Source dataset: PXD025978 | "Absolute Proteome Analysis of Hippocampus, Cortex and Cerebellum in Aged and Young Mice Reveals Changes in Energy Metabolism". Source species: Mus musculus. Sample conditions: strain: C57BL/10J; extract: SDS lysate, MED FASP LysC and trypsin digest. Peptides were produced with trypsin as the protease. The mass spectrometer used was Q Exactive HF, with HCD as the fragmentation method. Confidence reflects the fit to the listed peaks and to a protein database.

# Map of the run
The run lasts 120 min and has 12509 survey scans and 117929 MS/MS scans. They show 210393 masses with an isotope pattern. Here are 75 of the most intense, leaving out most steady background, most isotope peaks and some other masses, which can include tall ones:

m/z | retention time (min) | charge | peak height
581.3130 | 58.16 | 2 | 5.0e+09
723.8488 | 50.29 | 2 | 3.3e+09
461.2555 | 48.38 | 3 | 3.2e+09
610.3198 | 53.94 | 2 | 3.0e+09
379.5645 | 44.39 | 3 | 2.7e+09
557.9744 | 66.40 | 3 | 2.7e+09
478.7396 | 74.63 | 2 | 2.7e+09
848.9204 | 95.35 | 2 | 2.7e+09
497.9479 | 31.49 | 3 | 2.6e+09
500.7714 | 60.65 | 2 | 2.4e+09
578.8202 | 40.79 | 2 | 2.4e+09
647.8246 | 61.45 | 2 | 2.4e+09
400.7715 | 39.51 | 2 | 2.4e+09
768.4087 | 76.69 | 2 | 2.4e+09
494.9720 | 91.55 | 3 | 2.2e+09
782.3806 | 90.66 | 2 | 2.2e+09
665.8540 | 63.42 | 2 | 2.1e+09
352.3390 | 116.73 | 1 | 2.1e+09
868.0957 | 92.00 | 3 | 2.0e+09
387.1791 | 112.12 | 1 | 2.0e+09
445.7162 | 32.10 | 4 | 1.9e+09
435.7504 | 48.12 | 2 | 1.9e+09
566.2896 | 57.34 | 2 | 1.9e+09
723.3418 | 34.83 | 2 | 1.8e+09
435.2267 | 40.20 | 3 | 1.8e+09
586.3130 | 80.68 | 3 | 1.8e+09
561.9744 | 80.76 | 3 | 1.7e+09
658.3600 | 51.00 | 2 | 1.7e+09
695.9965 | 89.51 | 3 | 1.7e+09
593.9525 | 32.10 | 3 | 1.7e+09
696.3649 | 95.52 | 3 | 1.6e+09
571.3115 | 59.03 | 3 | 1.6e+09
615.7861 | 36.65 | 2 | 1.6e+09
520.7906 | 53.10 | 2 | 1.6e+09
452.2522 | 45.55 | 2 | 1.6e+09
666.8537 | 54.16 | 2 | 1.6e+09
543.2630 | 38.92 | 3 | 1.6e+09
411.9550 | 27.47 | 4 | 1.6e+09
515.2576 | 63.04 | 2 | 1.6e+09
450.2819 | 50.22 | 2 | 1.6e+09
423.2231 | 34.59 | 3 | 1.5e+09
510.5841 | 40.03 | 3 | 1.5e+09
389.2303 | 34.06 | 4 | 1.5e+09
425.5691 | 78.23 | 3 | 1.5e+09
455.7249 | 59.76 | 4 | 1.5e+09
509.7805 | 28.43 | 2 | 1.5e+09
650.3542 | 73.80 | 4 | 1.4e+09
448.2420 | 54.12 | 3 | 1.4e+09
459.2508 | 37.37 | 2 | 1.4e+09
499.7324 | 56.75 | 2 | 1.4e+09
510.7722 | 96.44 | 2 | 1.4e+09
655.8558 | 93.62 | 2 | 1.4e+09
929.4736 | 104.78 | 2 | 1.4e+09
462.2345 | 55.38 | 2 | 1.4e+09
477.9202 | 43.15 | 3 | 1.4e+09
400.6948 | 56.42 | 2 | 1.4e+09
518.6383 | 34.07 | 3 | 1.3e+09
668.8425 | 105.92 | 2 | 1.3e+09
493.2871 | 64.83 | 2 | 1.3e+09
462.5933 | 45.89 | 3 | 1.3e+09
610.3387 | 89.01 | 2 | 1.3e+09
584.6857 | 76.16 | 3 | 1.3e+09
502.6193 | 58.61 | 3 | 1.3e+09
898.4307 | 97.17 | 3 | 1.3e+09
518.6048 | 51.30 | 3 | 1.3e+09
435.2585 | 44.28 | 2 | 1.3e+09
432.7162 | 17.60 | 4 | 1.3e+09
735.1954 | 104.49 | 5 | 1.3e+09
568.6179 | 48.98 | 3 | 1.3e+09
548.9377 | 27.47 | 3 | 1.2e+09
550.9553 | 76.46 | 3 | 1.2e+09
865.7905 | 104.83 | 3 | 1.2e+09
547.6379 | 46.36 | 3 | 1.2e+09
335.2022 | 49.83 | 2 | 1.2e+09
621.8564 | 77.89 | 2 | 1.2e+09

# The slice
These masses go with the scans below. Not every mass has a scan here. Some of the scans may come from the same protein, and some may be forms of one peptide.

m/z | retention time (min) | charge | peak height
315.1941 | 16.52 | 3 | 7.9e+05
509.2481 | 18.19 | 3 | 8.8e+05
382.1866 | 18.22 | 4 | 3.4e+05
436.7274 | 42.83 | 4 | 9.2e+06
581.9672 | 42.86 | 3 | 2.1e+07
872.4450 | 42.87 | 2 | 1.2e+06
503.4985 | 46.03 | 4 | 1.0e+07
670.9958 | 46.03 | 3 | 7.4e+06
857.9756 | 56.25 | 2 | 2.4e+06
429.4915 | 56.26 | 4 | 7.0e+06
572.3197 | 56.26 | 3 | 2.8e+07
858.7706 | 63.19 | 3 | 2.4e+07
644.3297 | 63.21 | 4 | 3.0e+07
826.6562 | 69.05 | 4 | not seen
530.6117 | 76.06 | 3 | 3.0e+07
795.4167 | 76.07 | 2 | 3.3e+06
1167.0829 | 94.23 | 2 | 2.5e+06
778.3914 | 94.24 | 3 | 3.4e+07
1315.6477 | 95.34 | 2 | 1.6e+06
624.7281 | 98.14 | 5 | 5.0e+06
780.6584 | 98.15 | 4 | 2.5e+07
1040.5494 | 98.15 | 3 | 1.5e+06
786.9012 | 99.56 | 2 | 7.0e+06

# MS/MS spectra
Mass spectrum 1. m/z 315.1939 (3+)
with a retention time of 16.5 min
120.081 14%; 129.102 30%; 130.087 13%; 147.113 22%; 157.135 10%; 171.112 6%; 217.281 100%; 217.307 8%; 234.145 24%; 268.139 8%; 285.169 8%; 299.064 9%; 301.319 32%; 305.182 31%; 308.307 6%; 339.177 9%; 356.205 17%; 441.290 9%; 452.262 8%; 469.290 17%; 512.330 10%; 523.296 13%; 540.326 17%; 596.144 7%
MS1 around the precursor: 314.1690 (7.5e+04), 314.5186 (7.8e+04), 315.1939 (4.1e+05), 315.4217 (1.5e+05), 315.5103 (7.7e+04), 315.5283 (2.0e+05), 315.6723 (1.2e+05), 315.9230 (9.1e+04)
Matched peaks:
129.102	y1-H2O
130.087	y1-NH3
147.113	y1
171.112	internal AV
234.145	y2
268.139	b2-NH3
285.169	b2
305.182	y3
339.177	b3-NH3
356.205	b3
452.262	b4-NH3
469.290	b4
512.330	a5
523.296	b5-NH3
540.326	b5
ID: QRALAVASK
ID confidence: almost certain, 99%

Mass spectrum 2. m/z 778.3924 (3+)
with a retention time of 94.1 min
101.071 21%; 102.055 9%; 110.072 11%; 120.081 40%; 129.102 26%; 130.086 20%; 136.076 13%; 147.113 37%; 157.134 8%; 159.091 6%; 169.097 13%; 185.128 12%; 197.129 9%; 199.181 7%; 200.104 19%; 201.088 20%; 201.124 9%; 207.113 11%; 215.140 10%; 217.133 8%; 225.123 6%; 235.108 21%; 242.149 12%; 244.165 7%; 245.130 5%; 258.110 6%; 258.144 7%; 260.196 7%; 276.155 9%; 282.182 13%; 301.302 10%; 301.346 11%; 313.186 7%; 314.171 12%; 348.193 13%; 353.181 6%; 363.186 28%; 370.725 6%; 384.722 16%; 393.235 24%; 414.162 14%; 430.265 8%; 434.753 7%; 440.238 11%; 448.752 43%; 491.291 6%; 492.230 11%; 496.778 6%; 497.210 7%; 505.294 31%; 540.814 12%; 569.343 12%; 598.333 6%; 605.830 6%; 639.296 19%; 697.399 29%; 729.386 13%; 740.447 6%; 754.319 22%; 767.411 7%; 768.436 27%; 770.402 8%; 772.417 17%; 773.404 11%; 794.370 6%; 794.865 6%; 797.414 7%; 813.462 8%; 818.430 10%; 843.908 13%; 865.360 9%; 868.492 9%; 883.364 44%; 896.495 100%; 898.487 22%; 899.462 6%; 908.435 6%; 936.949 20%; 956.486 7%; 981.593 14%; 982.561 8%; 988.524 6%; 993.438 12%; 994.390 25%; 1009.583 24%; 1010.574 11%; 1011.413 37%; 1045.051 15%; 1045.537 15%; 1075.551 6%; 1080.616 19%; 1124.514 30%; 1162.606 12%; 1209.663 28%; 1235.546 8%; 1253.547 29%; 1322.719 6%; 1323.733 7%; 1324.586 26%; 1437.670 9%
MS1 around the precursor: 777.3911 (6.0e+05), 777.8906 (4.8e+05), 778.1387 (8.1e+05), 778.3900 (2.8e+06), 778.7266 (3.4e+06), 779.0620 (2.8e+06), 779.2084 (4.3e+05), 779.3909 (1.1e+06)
Matched peaks:
101.071	imm. Q
102.055	imm. E
120.081	imm. F
129.102	y1-H2O
130.086	y1-NH3
147.113	y1
157.134	internal IA-CO
185.128	internal IA
200.104	internal QA
201.088	internal AE
242.149	internal LQ
258.110	internal QE
258.144	y2-H2O
276.155	y2
313.186	internal LQA
314.171	internal IAE
363.186	y3
384.722	b7++
440.238	b8-NH3++
448.752	b8++
492.230	y4
496.778	b9-NH3++
497.210	y8-H2O++
505.294	b9++
540.814	b10++
569.343	b5
639.296	y5
697.399	b6
754.319	y6
768.436	b7
865.360	y7-H2O
883.364	y7
896.495	b8
994.390	y8-NH3
1009.583	b9
1011.413	y8
1080.616	b10
1124.514	y9
1209.663	b11
1235.546	y10-H2O
1253.547	y10
1322.719	b12
1323.733	b12 isotope
1324.586	y11
1437.670	y12
ID: VARELQAQIAELQEDFESEK
ID confidence: almost certain, 99%

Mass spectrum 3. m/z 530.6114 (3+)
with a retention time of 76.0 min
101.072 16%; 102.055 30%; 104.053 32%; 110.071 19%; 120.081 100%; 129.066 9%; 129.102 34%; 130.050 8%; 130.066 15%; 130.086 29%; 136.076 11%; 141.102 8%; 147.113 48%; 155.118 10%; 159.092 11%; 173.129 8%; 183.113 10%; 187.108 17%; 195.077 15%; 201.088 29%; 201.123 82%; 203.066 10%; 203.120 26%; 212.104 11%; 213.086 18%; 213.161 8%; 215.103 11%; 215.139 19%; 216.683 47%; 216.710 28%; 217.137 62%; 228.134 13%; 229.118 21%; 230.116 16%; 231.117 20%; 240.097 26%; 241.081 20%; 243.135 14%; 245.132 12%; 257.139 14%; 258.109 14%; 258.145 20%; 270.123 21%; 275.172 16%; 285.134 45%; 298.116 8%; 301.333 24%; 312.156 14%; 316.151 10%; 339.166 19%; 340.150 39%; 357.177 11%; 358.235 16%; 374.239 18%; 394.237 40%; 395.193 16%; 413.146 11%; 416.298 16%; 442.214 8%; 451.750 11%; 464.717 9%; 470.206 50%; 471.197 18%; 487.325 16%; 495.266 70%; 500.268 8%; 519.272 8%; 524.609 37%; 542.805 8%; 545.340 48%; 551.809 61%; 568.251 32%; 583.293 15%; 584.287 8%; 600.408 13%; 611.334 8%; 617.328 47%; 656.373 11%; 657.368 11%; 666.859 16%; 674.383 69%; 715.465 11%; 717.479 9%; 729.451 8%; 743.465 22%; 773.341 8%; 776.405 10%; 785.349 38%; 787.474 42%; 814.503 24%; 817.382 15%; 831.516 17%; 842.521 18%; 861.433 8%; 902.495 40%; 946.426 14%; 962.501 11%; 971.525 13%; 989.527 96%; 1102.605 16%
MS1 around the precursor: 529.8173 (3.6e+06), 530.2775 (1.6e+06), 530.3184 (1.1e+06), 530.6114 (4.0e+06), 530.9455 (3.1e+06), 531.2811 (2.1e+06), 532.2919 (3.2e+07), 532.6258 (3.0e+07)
Matched peaks:
101.072	a1
102.055	imm. E
104.053	imm. M
129.102	y1-H2O
130.086	y1-NH3
147.113	y1
173.129	internal IS-CO
183.113	internal IS-H2O
201.123	internal IS
203.066	internal SD
203.120	internal VM-CO
215.139	internal LE-CO
217.137	internal MI-CO
229.118	internal EV
230.116	a2
231.117	internal VM
240.097	b2-H2O
241.081	b2-NH3
243.135	internal LE
245.132	internal MI
258.109	b2
316.151	internal ISD
339.166	b3-H2O
340.150	b3-NH3
357.177	b3
394.237	y6++
416.298	y3
451.750	y7++
470.206	b4-H2O
495.266	y8++
524.609	precursor-H2O+++
542.805	y9-H2O++
545.340	y4
551.809	y9++
583.293	b5-H2O
617.328	y10++
656.373	y5-H2O
666.859	y11++
674.383	y5
785.349	b7-H2O
787.474	y6
902.495	y7
989.527	y8
1102.605	y9
ID: QEVMISDLEERLK
ID confidence: almost certain, 99%

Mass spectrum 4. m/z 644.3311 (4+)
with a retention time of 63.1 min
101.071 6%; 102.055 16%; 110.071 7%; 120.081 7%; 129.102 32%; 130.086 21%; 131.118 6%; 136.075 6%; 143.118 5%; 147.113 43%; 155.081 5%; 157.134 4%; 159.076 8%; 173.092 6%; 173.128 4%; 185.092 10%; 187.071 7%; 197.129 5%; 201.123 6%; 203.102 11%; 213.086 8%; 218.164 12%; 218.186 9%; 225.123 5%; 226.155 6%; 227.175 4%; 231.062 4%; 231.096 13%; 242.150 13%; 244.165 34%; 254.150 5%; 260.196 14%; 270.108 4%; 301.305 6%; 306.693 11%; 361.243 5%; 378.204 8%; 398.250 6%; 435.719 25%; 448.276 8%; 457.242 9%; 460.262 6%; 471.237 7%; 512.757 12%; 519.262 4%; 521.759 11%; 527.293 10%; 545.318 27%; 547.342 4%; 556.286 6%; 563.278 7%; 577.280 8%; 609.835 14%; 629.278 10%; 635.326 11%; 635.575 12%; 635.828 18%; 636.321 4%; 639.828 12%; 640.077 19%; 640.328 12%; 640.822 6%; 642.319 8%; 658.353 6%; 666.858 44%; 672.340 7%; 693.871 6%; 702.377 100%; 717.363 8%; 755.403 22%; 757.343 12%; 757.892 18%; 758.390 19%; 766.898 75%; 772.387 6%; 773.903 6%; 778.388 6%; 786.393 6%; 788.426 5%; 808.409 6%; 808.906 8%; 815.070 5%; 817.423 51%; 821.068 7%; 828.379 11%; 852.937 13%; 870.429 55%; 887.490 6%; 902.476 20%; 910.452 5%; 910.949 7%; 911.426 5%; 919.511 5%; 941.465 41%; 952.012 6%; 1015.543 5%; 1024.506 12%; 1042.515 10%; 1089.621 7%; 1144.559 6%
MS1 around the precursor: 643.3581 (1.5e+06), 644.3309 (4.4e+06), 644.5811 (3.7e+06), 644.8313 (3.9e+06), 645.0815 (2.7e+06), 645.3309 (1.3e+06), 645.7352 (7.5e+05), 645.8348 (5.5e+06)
Matched peaks:
101.071	imm. Q
102.055	imm. E
129.102	y1-H2O
130.086	y1-NH3
147.113	y1
155.081	internal AT-H2O
159.076	internal DA-CO
173.092	internal AT
173.128	internal LS-CO
187.071	internal DA
201.123	internal LS
203.102	internal TE-CO
213.086	internal TE-H2O
225.123	b2-NH3
231.062	internal DD
231.096	internal TE
242.150	b2
260.196	y2
361.243	y3
378.204	b6++
398.250	b3
435.719	b7++
448.276	y4
460.262	y8++
471.237	b8++
512.757	b9-H2O++
521.759	b9++
527.293	b4
545.318	y10++
547.342	y5
577.280	b10-H2O++
609.835	y11++
639.828	precursor-H2O++++
640.077	precursor-NH3++++
640.328	precursor-NH3++++ isotope
666.858	y12++
693.871	y13-NH3++
702.377	y13++
755.403	b6
757.892	y14-H2O++
758.390	y14-NH3++
766.898	y14++
778.388	y21+++
808.409	y15-H2O++
808.906	y15-NH3++
817.423	y15++
821.068	y22+++
852.937	y16++
870.429	b7
910.452	y17++
910.949	y17++ isotope
919.511	y8
941.465	b8
1024.506	y19++
1042.515	b9
1089.621	y10
ID: LQRELDDATEANEGLSREVSTLK
ID confidence: almost certain, 99%

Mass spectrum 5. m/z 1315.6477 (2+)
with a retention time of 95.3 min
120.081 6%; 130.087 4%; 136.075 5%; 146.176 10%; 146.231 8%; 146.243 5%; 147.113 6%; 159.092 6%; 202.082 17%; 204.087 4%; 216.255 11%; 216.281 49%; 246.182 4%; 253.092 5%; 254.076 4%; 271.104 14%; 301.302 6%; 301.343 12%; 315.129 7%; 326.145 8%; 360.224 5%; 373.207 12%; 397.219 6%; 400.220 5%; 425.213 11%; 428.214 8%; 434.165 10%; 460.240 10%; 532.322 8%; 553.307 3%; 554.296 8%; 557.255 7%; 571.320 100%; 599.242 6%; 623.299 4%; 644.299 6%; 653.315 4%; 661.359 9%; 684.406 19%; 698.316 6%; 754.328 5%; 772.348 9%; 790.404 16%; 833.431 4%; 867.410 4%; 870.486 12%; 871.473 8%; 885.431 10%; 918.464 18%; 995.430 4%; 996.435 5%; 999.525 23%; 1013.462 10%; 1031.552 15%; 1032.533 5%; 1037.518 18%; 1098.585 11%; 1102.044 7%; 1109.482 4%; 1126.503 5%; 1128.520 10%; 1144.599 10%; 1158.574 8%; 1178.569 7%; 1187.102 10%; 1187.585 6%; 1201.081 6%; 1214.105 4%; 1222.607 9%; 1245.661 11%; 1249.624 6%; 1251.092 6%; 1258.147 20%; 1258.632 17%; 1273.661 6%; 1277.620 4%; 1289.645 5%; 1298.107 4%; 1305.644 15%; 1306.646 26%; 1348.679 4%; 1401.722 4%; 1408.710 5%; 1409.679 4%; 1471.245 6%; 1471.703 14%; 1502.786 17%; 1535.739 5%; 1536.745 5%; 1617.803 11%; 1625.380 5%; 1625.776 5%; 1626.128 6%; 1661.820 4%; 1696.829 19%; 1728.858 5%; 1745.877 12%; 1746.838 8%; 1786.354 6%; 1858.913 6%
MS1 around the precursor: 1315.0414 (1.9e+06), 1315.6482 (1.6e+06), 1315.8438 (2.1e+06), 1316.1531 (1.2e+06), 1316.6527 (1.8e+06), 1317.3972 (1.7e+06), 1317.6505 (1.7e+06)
Matched peaks:
130.087	y1-NH3
147.113	y1
315.129	b4
400.220	a5
428.214	b5
532.322	y4
557.255	b6
644.299	b7
661.359	y5
754.328	b8-H2O
772.348	b8
790.404	y6
867.410	b9-H2O
885.431	b9
918.464	y7
1031.552	y8
1037.518	y17++
1102.044	y18++
1128.520	b11
1158.574	y19++
1178.569	b21++
1187.102	y20++
1214.105	y21-NH3++
1222.607	y21++
1249.624	y22-NH3++
1258.147	y22++
1273.661	y10
1306.646	precursor-H2O++
1401.722	y11
1502.786	y12
1617.803	y13
1728.858	y14-NH3
1745.877	y14
ID: DAAGLESQLQDTQELLQEETRQK
ID confidence: almost certain, 99%

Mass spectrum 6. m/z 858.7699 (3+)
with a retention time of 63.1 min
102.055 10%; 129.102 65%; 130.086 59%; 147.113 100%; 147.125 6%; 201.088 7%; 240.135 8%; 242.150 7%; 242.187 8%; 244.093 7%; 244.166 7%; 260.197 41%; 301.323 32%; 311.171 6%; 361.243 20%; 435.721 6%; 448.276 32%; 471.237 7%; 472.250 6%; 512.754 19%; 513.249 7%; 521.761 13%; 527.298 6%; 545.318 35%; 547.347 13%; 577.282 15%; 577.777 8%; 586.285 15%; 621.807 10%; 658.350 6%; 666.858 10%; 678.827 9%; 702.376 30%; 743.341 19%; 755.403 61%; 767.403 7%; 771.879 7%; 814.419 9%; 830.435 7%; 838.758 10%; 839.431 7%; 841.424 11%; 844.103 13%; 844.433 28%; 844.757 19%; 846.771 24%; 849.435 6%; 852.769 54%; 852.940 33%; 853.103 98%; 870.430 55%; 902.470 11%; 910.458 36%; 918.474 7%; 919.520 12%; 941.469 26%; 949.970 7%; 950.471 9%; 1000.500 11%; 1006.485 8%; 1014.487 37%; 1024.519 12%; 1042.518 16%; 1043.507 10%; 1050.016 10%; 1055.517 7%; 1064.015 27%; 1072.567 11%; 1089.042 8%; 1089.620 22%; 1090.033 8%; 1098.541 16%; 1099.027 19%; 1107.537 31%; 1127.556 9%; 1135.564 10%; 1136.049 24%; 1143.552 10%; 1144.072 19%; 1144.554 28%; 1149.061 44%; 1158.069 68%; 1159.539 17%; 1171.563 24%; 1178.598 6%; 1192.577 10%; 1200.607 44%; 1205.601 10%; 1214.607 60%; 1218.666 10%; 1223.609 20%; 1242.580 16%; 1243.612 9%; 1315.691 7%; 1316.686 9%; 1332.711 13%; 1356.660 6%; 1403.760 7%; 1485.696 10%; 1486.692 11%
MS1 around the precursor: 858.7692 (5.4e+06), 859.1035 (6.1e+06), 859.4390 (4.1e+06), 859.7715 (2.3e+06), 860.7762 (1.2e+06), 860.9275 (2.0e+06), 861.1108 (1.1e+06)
Same neutral mass as scan 4, in a different charge state and at about the same time. Shared peaks include scan 4's y8, y10, y10++, y12++, y13++, y16++, y17++ and y19++.
Matched peaks:
102.055	imm. E
129.102	y1-H2O
130.086	y1-NH3
147.113	y1
201.088	internal EA
242.150	b2
242.187	y2-H2O
244.093	internal NE
260.197	y2
361.243	y3
435.721	b7++
448.276	y4
471.237	b8++
472.250	internal SREV
512.754	b9-H2O++
513.249	b9-NH3++
521.761	b9++
527.298	b4
545.318	y10++
547.347	y5
577.282	b10-H2O++
577.777	b10-NH3++
586.285	b10++
621.807	b11++
658.350	y12-NH3++
666.858	y12++
678.827	b12++
702.376	y13++
743.341	b13++
755.403	b6
844.433	y16-NH3++
852.769	precursor-H2O+++
852.940	y16++
853.103	precursor-NH3+++
870.430	b7
910.458	y17++
919.520	y8
941.469	b8
949.970	b17++
950.471	b17++ isotope
1014.487	b18++
1024.519	y19++
1042.518	b9
1055.517	b19-NH3++
1064.015	b19++
1089.042	y20++
1089.620	y10
1098.541	b20-H2O++
1099.027	b20-NH3++
1107.537	b20++
1149.061	b21-H2O++
1158.069	b21++
1171.563	b10
1205.601	b22-H2O++
1214.607	b22++
1218.666	y11
1242.580	b11
1315.691	y12-NH3
1316.686	y12-NH3 isotope
1332.711	y12
1356.660	b12
1403.760	y13
1485.696	b13
1486.692	b13 isotope
ID: LQRELDDATEANEGLSREVSTLK
ID confidence: almost certain, 99%

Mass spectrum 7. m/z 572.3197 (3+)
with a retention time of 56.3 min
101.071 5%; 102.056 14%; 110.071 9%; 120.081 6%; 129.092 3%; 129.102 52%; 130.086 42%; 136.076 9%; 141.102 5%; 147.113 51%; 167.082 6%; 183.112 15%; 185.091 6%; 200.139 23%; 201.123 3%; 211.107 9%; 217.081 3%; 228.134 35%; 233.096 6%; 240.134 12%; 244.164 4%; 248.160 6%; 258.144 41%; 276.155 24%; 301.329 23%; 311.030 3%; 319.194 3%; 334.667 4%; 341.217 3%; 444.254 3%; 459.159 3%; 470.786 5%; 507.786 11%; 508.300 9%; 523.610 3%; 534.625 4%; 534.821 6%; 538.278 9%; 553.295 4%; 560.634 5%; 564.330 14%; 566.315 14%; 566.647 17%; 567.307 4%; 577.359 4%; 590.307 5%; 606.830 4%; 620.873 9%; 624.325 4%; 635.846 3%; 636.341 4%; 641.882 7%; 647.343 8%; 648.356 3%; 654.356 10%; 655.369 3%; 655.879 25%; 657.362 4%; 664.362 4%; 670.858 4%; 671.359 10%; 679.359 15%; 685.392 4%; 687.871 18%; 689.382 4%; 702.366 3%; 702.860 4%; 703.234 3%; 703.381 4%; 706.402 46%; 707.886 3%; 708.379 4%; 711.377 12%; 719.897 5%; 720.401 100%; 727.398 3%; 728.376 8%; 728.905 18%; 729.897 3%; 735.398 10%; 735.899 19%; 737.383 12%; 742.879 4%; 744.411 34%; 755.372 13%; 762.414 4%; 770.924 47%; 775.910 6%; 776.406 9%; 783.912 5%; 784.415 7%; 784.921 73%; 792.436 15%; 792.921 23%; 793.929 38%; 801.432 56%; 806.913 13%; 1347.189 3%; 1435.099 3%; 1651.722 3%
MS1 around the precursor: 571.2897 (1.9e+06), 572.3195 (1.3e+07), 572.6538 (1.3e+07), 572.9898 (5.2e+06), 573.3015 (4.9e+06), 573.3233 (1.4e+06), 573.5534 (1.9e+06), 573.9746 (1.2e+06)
Matched peaks:
101.071	imm. Q
102.056	imm. E
129.102	y1-H2O
130.086	y1-NH3
147.113	y1
183.112	internal LS-H2O
200.139	a2
201.123	internal LS
211.107	b2-NH3
228.134	b2
258.144	y2-H2O
276.155	y2
341.217	b3
444.254	internal LSSR
470.786	b8++
534.625	y13+++
534.821	b9++
566.315	precursor-H2O+++
566.647	precursor-NH3+++
635.846	y10-NH3++
654.356	b6-NH3
655.879	b11++
679.359	y11-NH3++
687.871	y11++
720.401	b12++
735.899	y12-NH3++
744.411	y12++
775.910	b13-H2O++
776.406	b13-NH3++
784.921	b13++
792.921	y13-NH3++
801.432	y13++
ID: LNLSSRIRQLEEEK
ID confidence: almost certain, 98%

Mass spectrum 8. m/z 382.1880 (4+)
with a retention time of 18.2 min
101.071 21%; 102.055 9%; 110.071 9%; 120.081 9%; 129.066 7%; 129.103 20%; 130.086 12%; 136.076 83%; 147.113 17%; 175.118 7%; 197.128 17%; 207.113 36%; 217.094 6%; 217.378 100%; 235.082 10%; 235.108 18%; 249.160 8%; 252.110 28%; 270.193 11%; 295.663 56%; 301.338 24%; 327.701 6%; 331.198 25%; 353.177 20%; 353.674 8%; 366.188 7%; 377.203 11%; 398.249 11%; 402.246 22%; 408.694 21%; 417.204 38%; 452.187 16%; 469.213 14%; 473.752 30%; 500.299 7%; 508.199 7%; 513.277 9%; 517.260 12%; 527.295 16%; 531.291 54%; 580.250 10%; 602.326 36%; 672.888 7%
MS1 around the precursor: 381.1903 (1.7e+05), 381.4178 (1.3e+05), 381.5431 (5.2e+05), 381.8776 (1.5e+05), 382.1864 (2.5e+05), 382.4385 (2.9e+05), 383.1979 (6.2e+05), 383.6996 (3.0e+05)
Matched peaks:
101.071	imm. Q
102.055	imm. E
110.071	imm. H
175.118	y1
235.082	b2-NH3
252.110	b2
295.663	y4++
353.177	y5++
408.694	y6-NH3++
417.204	y6++
452.187	b4
473.752	y7++
580.250	b5
ID: NHEAQIQDMRQR
ID confidence: almost certain, 99%
Apparently also in the isolation window: RIQEVGEPSK, charge 3, m/z 381.54; its peaks: y1 147.113, b2 270.193, y3 331.198, b3 398.249, y5 517.260, b4 527.295

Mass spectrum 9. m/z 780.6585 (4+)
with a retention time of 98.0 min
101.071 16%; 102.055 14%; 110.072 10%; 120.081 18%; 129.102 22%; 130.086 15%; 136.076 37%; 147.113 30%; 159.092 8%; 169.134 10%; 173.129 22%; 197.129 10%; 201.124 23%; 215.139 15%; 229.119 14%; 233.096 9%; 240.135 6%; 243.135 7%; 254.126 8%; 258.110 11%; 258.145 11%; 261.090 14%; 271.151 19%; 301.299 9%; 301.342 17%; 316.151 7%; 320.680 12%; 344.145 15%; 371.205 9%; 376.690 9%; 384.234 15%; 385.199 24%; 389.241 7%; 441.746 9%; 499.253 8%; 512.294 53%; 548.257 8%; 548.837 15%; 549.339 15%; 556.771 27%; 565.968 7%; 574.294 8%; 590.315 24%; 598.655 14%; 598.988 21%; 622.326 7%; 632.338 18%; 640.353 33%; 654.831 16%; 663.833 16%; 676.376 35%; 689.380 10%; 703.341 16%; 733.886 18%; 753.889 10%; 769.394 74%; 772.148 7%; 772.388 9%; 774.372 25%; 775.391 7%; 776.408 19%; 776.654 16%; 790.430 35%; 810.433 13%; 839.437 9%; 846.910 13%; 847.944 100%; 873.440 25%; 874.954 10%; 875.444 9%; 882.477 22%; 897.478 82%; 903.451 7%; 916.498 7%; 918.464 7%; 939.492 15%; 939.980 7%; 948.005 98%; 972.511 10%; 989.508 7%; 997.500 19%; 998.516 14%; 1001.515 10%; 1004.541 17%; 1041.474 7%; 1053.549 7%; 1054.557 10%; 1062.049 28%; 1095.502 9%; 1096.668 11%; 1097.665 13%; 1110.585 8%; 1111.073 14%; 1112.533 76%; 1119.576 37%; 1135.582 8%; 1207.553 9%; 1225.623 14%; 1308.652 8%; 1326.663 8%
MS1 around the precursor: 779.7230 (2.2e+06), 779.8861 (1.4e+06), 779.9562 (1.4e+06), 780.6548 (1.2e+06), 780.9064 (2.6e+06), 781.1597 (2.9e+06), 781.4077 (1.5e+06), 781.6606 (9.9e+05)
Matched peaks:
101.071	imm. Q
102.055	imm. E
110.072	imm. H
129.102	y1-H2O
130.086	y1-NH3
147.113	y1
173.129	internal TV-CO
197.129	internal LT-H2O
201.124	internal TV
215.139	internal LT
229.119	internal LD
243.135	internal EL
254.126	b2-NH3
258.110	internal QE
258.145	y2-H2O
271.151	b2
316.151	internal TVD
320.680	b5++
344.145	internal LDD
376.690	b6-NH3++
384.234	b3
385.199	b6++
389.241	y3
441.746	b7++
499.253	b8++
512.294	b4
548.257	b9-NH3++
556.771	b9++
590.315	y5
598.655	y15+++
598.988	y15+++ isotope
632.338	y16+++
640.353	b5
654.831	b11-H2O++
663.833	b11++
676.376	y11++
689.380	y6
733.886	y12++
769.394	b6
776.408	precursor-NH3++++
776.654	precursor-NH3++++ isotope
790.430	y13++
839.437	y14-NH3++
847.944	y14++
882.477	b7
897.478	y15++
939.492	y16-NH3++
948.005	y16++
997.500	b8
1004.541	y17++
1053.549	y18-NH3++
1062.049	y18++
1095.502	b9-NH3
1112.533	b9
1119.576	y19++
1225.623	b10
1308.652	b11-H2O
1326.663	b11
ID: NRLQQELDDLTVDLDHQRQIVSNLEK
ID confidence: almost certain, 99%

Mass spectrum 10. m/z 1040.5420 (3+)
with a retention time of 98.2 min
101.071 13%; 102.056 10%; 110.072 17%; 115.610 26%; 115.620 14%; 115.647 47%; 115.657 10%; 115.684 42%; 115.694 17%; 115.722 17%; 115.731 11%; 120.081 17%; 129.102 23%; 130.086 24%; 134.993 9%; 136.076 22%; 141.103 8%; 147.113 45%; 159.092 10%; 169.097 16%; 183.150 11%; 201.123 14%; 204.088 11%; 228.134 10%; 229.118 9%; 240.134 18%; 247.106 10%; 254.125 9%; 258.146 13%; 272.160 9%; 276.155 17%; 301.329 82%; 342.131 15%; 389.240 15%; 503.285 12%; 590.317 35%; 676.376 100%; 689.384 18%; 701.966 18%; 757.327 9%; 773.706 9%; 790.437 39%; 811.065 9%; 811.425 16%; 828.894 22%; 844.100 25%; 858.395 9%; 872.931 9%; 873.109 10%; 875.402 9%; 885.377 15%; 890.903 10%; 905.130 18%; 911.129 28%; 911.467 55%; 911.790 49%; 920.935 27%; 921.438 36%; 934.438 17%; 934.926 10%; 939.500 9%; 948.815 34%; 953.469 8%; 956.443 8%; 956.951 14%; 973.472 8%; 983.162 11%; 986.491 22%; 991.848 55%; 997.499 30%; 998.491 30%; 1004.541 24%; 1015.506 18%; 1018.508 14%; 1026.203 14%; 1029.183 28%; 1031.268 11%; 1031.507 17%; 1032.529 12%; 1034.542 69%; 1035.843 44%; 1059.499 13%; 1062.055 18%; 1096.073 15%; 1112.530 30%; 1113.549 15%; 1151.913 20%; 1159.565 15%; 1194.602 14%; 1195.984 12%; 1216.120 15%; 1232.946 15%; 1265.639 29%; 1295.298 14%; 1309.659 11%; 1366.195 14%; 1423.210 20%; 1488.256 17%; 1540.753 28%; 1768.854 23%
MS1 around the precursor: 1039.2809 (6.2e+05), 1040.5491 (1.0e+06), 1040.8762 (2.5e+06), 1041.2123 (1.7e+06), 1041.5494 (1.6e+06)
The same neutral mass as scan 9, in a different charge state and at about the same time. Recurring here: that scan's y1, y3, y5, y6, y11++, y13++, y17++ and y18++.
Matched peaks:
101.071	imm. Q
102.056	imm. E
110.072	imm. H
129.102	y1-H2O
130.086	y1-NH3
147.113	y1
254.125	b2-NH3
258.146	y2-H2O
276.155	y2
389.240	y3
503.285	y4
590.317	y5
676.376	y11++
689.384	y6
790.437	y13++
939.500	y16-NH3++
953.469	b16++
997.499	b8
1004.541	y17++
1034.542	precursor-H2O+++
1062.055	y18++
1112.530	b9
1159.565	b19++
1216.120	b20++
1265.639	b21++
1309.659	b11-NH3
1366.195	b23++
1540.753	b13
1768.854	b15
ID: NRLQQELDDLTVDLDHQRQIVSNLEK
ID confidence: highly likely, 90%

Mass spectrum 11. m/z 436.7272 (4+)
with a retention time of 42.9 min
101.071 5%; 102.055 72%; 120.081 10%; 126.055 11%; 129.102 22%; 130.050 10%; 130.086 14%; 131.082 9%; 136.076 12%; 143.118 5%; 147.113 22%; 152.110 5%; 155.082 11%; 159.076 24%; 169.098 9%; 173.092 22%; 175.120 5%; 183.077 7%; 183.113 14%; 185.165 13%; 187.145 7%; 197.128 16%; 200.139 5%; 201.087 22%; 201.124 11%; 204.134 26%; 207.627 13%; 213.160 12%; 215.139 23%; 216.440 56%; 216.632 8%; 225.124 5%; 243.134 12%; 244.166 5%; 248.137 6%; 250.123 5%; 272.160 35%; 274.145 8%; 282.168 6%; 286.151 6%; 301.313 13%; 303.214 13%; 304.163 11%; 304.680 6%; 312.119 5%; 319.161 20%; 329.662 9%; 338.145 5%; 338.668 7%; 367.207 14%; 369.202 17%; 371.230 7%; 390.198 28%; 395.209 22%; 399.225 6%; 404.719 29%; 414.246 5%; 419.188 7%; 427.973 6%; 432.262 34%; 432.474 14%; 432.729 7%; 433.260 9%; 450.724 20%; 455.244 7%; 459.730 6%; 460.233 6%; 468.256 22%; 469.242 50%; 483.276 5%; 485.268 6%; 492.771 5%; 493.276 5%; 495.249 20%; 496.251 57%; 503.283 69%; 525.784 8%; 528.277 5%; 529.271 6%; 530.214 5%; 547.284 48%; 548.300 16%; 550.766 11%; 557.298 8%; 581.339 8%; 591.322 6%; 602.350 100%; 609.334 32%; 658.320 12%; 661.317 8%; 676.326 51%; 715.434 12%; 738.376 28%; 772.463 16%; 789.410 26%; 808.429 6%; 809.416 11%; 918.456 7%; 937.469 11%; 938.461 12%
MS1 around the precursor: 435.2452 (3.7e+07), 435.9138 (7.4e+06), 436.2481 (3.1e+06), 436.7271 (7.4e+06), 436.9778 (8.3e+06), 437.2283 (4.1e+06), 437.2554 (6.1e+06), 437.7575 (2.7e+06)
Matched peaks:
101.071	a1
102.055	imm. E
129.102	y1-H2O
130.086	y1-NH3
147.113	y1
152.110	y2++
173.092	internal EA-CO
183.077	internal EA-H2O
200.139	a2
201.087	internal EA
207.627	y3-H2O++
215.139	internal EL-CO
216.632	y3++
225.124	internal EL-H2O
243.134	internal EL
248.137	b4-H2O++
274.145	y4++
286.151	internal RE
303.214	y2
304.680	b5-H2O++
329.662	y5-H2O++
338.668	y5++
367.207	b3-NH3
369.202	b6-H2O++
395.209	y6++
404.719	b7-H2O++
414.246	y3-H2O
432.474	precursor-NH3++++
432.729	precursor-NH3++++ isotope
450.724	y7-H2O++
459.730	y7++
460.233	y7++ isotope
469.242	b8-H2O++
495.249	y8++
496.251	b4-NH3
525.784	b9-H2O++
528.277	internal RELE
529.271	y4-H2O
547.284	y4
550.766	y9-H2O++
609.334	b5-NH3
658.320	y5-H2O
676.326	y5
738.376	b6-NH3
789.410	y6
809.416	b7-NH3
918.456	y7
937.469	b8-H2O
938.461	b8-NH3
ID: QVRELEAELEDERK
ID confidence: almost certain, 99%

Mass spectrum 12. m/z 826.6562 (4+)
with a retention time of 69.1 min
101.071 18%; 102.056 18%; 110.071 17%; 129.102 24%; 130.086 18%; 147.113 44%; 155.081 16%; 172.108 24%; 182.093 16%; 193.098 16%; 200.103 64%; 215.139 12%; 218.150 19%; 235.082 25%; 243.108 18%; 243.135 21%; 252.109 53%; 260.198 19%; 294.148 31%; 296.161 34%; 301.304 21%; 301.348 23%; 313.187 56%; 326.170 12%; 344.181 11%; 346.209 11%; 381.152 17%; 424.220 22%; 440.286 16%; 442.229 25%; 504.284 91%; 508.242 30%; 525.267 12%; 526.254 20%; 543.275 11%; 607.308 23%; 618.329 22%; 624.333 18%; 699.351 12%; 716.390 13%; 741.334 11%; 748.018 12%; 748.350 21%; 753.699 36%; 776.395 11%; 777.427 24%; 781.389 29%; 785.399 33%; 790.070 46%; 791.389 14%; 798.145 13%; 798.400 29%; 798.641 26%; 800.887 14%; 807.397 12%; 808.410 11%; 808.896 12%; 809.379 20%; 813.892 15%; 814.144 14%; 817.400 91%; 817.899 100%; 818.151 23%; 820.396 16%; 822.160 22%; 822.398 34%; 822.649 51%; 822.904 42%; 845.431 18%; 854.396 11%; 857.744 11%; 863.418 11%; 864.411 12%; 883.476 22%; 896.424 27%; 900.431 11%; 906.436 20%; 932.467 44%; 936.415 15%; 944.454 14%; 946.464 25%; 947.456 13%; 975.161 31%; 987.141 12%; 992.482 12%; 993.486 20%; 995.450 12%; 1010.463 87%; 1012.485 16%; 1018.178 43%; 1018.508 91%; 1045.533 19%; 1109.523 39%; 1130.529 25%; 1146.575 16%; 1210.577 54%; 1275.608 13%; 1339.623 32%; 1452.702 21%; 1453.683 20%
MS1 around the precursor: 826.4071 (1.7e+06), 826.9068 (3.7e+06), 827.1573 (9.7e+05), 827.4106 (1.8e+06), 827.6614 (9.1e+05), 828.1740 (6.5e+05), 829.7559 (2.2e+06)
Matched peaks:
101.071	imm. Q
102.056	imm. E
110.071	imm. H
129.102	y1-H2O
130.086	y1-NH3
147.113	y1
218.150	y2
235.082	b2-NH3
252.109	b2
313.187	internal AQI
346.209	y3
381.152	b3
442.229	internal EAQI
716.390	y6
753.699	b19+++
790.070	y20+++
791.389	b20+++
798.145	y27++++
798.400	y27++++ isotope
813.892	b13-H2O++
820.396	b21+++
822.160	precursor-H2O++++
822.398	precursor-NH3++++
822.649	precursor-NH3++++ isotope
822.904	precursor-NH3++++ 2nd isotope
845.431	y7
863.418	b22+++
900.431	b15-NH3++
932.467	y8
936.415	b8
944.454	b16++
975.161	y25+++
992.482	b17-NH3++
1018.178	y26+++
1018.508	y26+++ isotope
ID: NHEAQIQDMRQRHATALEELSEQLEQAK
ID confidence: highly likely, 90%

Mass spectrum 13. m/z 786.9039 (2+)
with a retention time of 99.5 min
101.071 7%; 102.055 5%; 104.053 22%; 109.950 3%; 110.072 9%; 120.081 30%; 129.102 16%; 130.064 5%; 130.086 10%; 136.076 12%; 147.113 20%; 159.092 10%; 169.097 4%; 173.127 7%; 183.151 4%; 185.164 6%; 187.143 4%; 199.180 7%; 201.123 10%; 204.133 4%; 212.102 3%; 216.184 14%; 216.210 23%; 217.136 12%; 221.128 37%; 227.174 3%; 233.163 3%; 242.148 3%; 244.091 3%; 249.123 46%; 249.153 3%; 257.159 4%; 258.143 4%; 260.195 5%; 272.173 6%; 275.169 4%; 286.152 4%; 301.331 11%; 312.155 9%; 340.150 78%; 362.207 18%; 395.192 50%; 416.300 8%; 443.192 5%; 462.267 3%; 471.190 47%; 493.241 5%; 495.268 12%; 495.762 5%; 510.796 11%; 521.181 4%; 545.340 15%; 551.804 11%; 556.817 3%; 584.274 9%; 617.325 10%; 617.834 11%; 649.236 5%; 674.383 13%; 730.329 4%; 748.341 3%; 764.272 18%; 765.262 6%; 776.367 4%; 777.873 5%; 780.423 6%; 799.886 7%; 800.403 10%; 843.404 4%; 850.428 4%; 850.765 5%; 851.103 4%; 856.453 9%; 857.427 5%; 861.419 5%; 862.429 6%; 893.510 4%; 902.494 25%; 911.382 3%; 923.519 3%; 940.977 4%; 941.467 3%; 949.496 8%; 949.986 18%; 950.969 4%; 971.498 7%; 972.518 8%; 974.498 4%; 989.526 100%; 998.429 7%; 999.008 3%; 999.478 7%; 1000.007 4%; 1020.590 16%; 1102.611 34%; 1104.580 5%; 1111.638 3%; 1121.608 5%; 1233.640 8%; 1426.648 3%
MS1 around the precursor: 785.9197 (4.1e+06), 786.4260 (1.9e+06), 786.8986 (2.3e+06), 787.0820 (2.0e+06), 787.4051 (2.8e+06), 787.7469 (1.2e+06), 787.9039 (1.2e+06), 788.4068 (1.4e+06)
Against scan 3, the neutral mass is about 17.02 Da lighter. Recurring here: scan 3's y4, y5, y7, y8, y8++, y9, y9++ and y10++. Moved by the same mass: scan 3's b3 to 340.150.
Matched peaks:
101.071	imm. Q
102.055	imm. E
104.053	imm. M
129.102	y1-H2O
130.086	y1-NH3
147.113	y1
173.127	internal IS-CO
201.123	internal IS
260.195	y2
286.152	internal ER
312.155	a3
340.150	b3
416.300	y3
471.190	b4
495.268	y8++
545.340	y4
551.804	y9++
584.274	b5
617.325	y10++
674.383	y5
902.494	y7
989.526	y8
1102.611	y9
1233.640	y10
ID: [Gln->pyro-Glu]-QEVMISDLEERLK
ID confidence: almost certain, 99%

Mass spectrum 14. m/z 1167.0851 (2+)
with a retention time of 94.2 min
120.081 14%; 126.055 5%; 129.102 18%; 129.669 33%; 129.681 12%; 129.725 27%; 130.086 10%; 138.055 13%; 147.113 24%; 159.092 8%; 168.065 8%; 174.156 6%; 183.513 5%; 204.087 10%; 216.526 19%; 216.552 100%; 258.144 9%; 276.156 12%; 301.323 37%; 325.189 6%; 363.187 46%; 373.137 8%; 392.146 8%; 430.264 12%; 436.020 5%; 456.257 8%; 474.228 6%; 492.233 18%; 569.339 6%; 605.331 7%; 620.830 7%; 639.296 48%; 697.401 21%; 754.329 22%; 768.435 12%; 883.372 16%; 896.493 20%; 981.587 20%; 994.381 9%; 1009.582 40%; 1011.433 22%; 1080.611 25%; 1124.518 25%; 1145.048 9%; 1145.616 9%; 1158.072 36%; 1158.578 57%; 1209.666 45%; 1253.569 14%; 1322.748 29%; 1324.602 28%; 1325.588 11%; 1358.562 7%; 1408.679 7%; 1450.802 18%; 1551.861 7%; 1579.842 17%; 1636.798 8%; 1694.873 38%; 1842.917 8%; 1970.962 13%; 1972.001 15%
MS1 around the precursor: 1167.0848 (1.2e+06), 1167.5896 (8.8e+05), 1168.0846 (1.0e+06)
The same neutral mass as scan 2, in a different charge state and at about the same time. Recurring here: that scan's y4, y5, y6, y7, y8, y9, y10 and y11.
Matched peaks:
120.081	imm. F
129.102	y1-H2O
130.086	y1-NH3
147.113	y1
258.144	y2-H2O
276.156	y2
363.187	y3
373.137	internal QED
392.146	internal EDF
456.257	b4
474.228	y4-H2O
492.233	y4
569.339	b5
605.331	b11++
639.296	y5
697.401	b6
754.329	y6
768.435	b7
883.372	y7
896.493	b8
981.587	a9
994.381	y8-NH3
1009.582	b9
1011.433	y8
1080.611	b10
1124.518	y9
1158.072	precursor-H2O++
1158.578	precursor-NH3++
1209.666	b11
1253.569	y10
1322.748	b12
1324.602	y11
1450.802	b13
1579.842	b14
1636.798	y14
1694.873	b15
1970.962	b17
ID: VARELQAQIAELQEDFESEK
ID confidence: almost certain, 99%

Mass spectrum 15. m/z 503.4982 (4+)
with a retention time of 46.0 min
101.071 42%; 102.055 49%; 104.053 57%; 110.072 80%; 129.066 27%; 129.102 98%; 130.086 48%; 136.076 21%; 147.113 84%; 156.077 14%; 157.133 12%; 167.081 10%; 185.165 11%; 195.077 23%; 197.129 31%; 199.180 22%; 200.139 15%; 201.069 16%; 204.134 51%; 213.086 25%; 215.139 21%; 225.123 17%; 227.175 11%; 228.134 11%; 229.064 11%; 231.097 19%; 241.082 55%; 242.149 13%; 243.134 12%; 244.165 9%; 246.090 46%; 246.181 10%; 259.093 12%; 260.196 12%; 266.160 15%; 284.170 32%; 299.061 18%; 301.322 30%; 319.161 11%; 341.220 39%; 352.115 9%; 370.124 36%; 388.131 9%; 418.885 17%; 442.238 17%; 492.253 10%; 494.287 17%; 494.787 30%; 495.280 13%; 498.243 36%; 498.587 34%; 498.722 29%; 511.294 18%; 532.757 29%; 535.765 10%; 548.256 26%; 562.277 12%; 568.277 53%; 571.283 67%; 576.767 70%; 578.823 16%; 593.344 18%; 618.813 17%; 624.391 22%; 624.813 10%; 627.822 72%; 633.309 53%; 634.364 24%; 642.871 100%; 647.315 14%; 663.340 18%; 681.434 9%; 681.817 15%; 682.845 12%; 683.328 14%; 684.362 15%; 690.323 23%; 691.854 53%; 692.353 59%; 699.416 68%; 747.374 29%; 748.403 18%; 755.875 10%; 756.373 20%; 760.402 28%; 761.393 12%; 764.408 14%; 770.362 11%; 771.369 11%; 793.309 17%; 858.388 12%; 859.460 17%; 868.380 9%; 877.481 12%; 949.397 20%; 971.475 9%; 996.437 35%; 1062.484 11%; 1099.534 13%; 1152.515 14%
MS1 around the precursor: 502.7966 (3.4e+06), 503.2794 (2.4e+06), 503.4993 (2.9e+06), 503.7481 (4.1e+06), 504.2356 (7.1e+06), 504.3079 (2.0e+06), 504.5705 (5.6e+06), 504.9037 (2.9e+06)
Matched peaks:
101.071	imm. Q
102.055	a1
110.072	imm. H
129.102	y1-H2O
130.086	y1-NH3
147.113	y1
231.097	a2
241.082	b2-H2O
242.149	internal GAL
259.093	b2
266.160	y2-H2O
284.170	y2
370.124	b3-H2O
388.131	b3
418.885	y11+++
535.765	y9++
562.277	y10-H2O++
571.283	y10++
618.813	y11-H2O++
627.822	y11++
663.340	y12++
682.845	y13-H2O++
691.854	y13++
692.353	y13++ isotope
747.374	y14-NH3++
755.875	y14++
ID: EEELQGALARGDDETLHK
ID confidence: almost certain, 99%

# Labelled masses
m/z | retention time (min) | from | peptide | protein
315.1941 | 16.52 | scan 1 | QRALAVASK | Myh10
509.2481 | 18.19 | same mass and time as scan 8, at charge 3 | NHEAQIQDMRQR | Myh10
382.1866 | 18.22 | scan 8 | NHEAQIQDMRQR | Myh10
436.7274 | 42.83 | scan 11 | QVRELEAELEDERK | Myh10
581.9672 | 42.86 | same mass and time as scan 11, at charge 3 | QVRELEAELEDERK | Myh10
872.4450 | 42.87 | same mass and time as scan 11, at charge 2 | QVRELEAELEDERK | Myh10
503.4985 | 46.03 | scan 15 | EEELQGALARGDDETLHK | Myh10
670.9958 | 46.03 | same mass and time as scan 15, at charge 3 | EEELQGALARGDDETLHK | Myh10
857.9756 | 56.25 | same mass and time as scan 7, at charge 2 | LNLSSRIRQLEEEK | Myh10
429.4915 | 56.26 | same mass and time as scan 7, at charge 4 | LNLSSRIRQLEEEK | Myh10
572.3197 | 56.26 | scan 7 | LNLSSRIRQLEEEK | Myh10
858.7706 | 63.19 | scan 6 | LQRELDDATEANEGLSREVSTLK | Myh10
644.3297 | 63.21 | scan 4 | LQRELDDATEANEGLSREVSTLK | Myh10
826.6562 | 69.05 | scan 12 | NHEAQIQDMRQRHATALEELSEQLEQAK | Myh10
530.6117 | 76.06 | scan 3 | QEVMISDLEERLK | Myh10
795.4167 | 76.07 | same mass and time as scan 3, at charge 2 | QEVMISDLEERLK | Myh10
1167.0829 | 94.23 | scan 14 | VARELQAQIAELQEDFESEK | Myh10
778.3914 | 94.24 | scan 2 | VARELQAQIAELQEDFESEK | Myh10
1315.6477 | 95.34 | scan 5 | DAAGLESQLQDTQELLQEETRQK | Myh10
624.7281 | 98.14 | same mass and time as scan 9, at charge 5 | NRLQQELDDLTVDLDHQRQIVSNLEK | Myh10
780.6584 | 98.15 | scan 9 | NRLQQELDDLTVDLDHQRQIVSNLEK | Myh10
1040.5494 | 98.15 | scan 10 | NRLQQELDDLTVDLDHQRQIVSNLEK | Myh10
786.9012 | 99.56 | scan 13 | [Gln->pyro-Glu]-QEVMISDLEERLK | Myh10

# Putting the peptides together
- Scans 1, 2, 3, 4, 5, 6, 7, 8, 9, 10, 11, 12, 13, 14 and 15: 11 peptides of Myosin-10 (Myh10, Q61879). These scans cover residues 1032-1044, 1089-1106, 1112-1131, 1189-1216, 1309-1345, 1423-1448, 1597-1619 and 1903-1925 of its 1976 residues.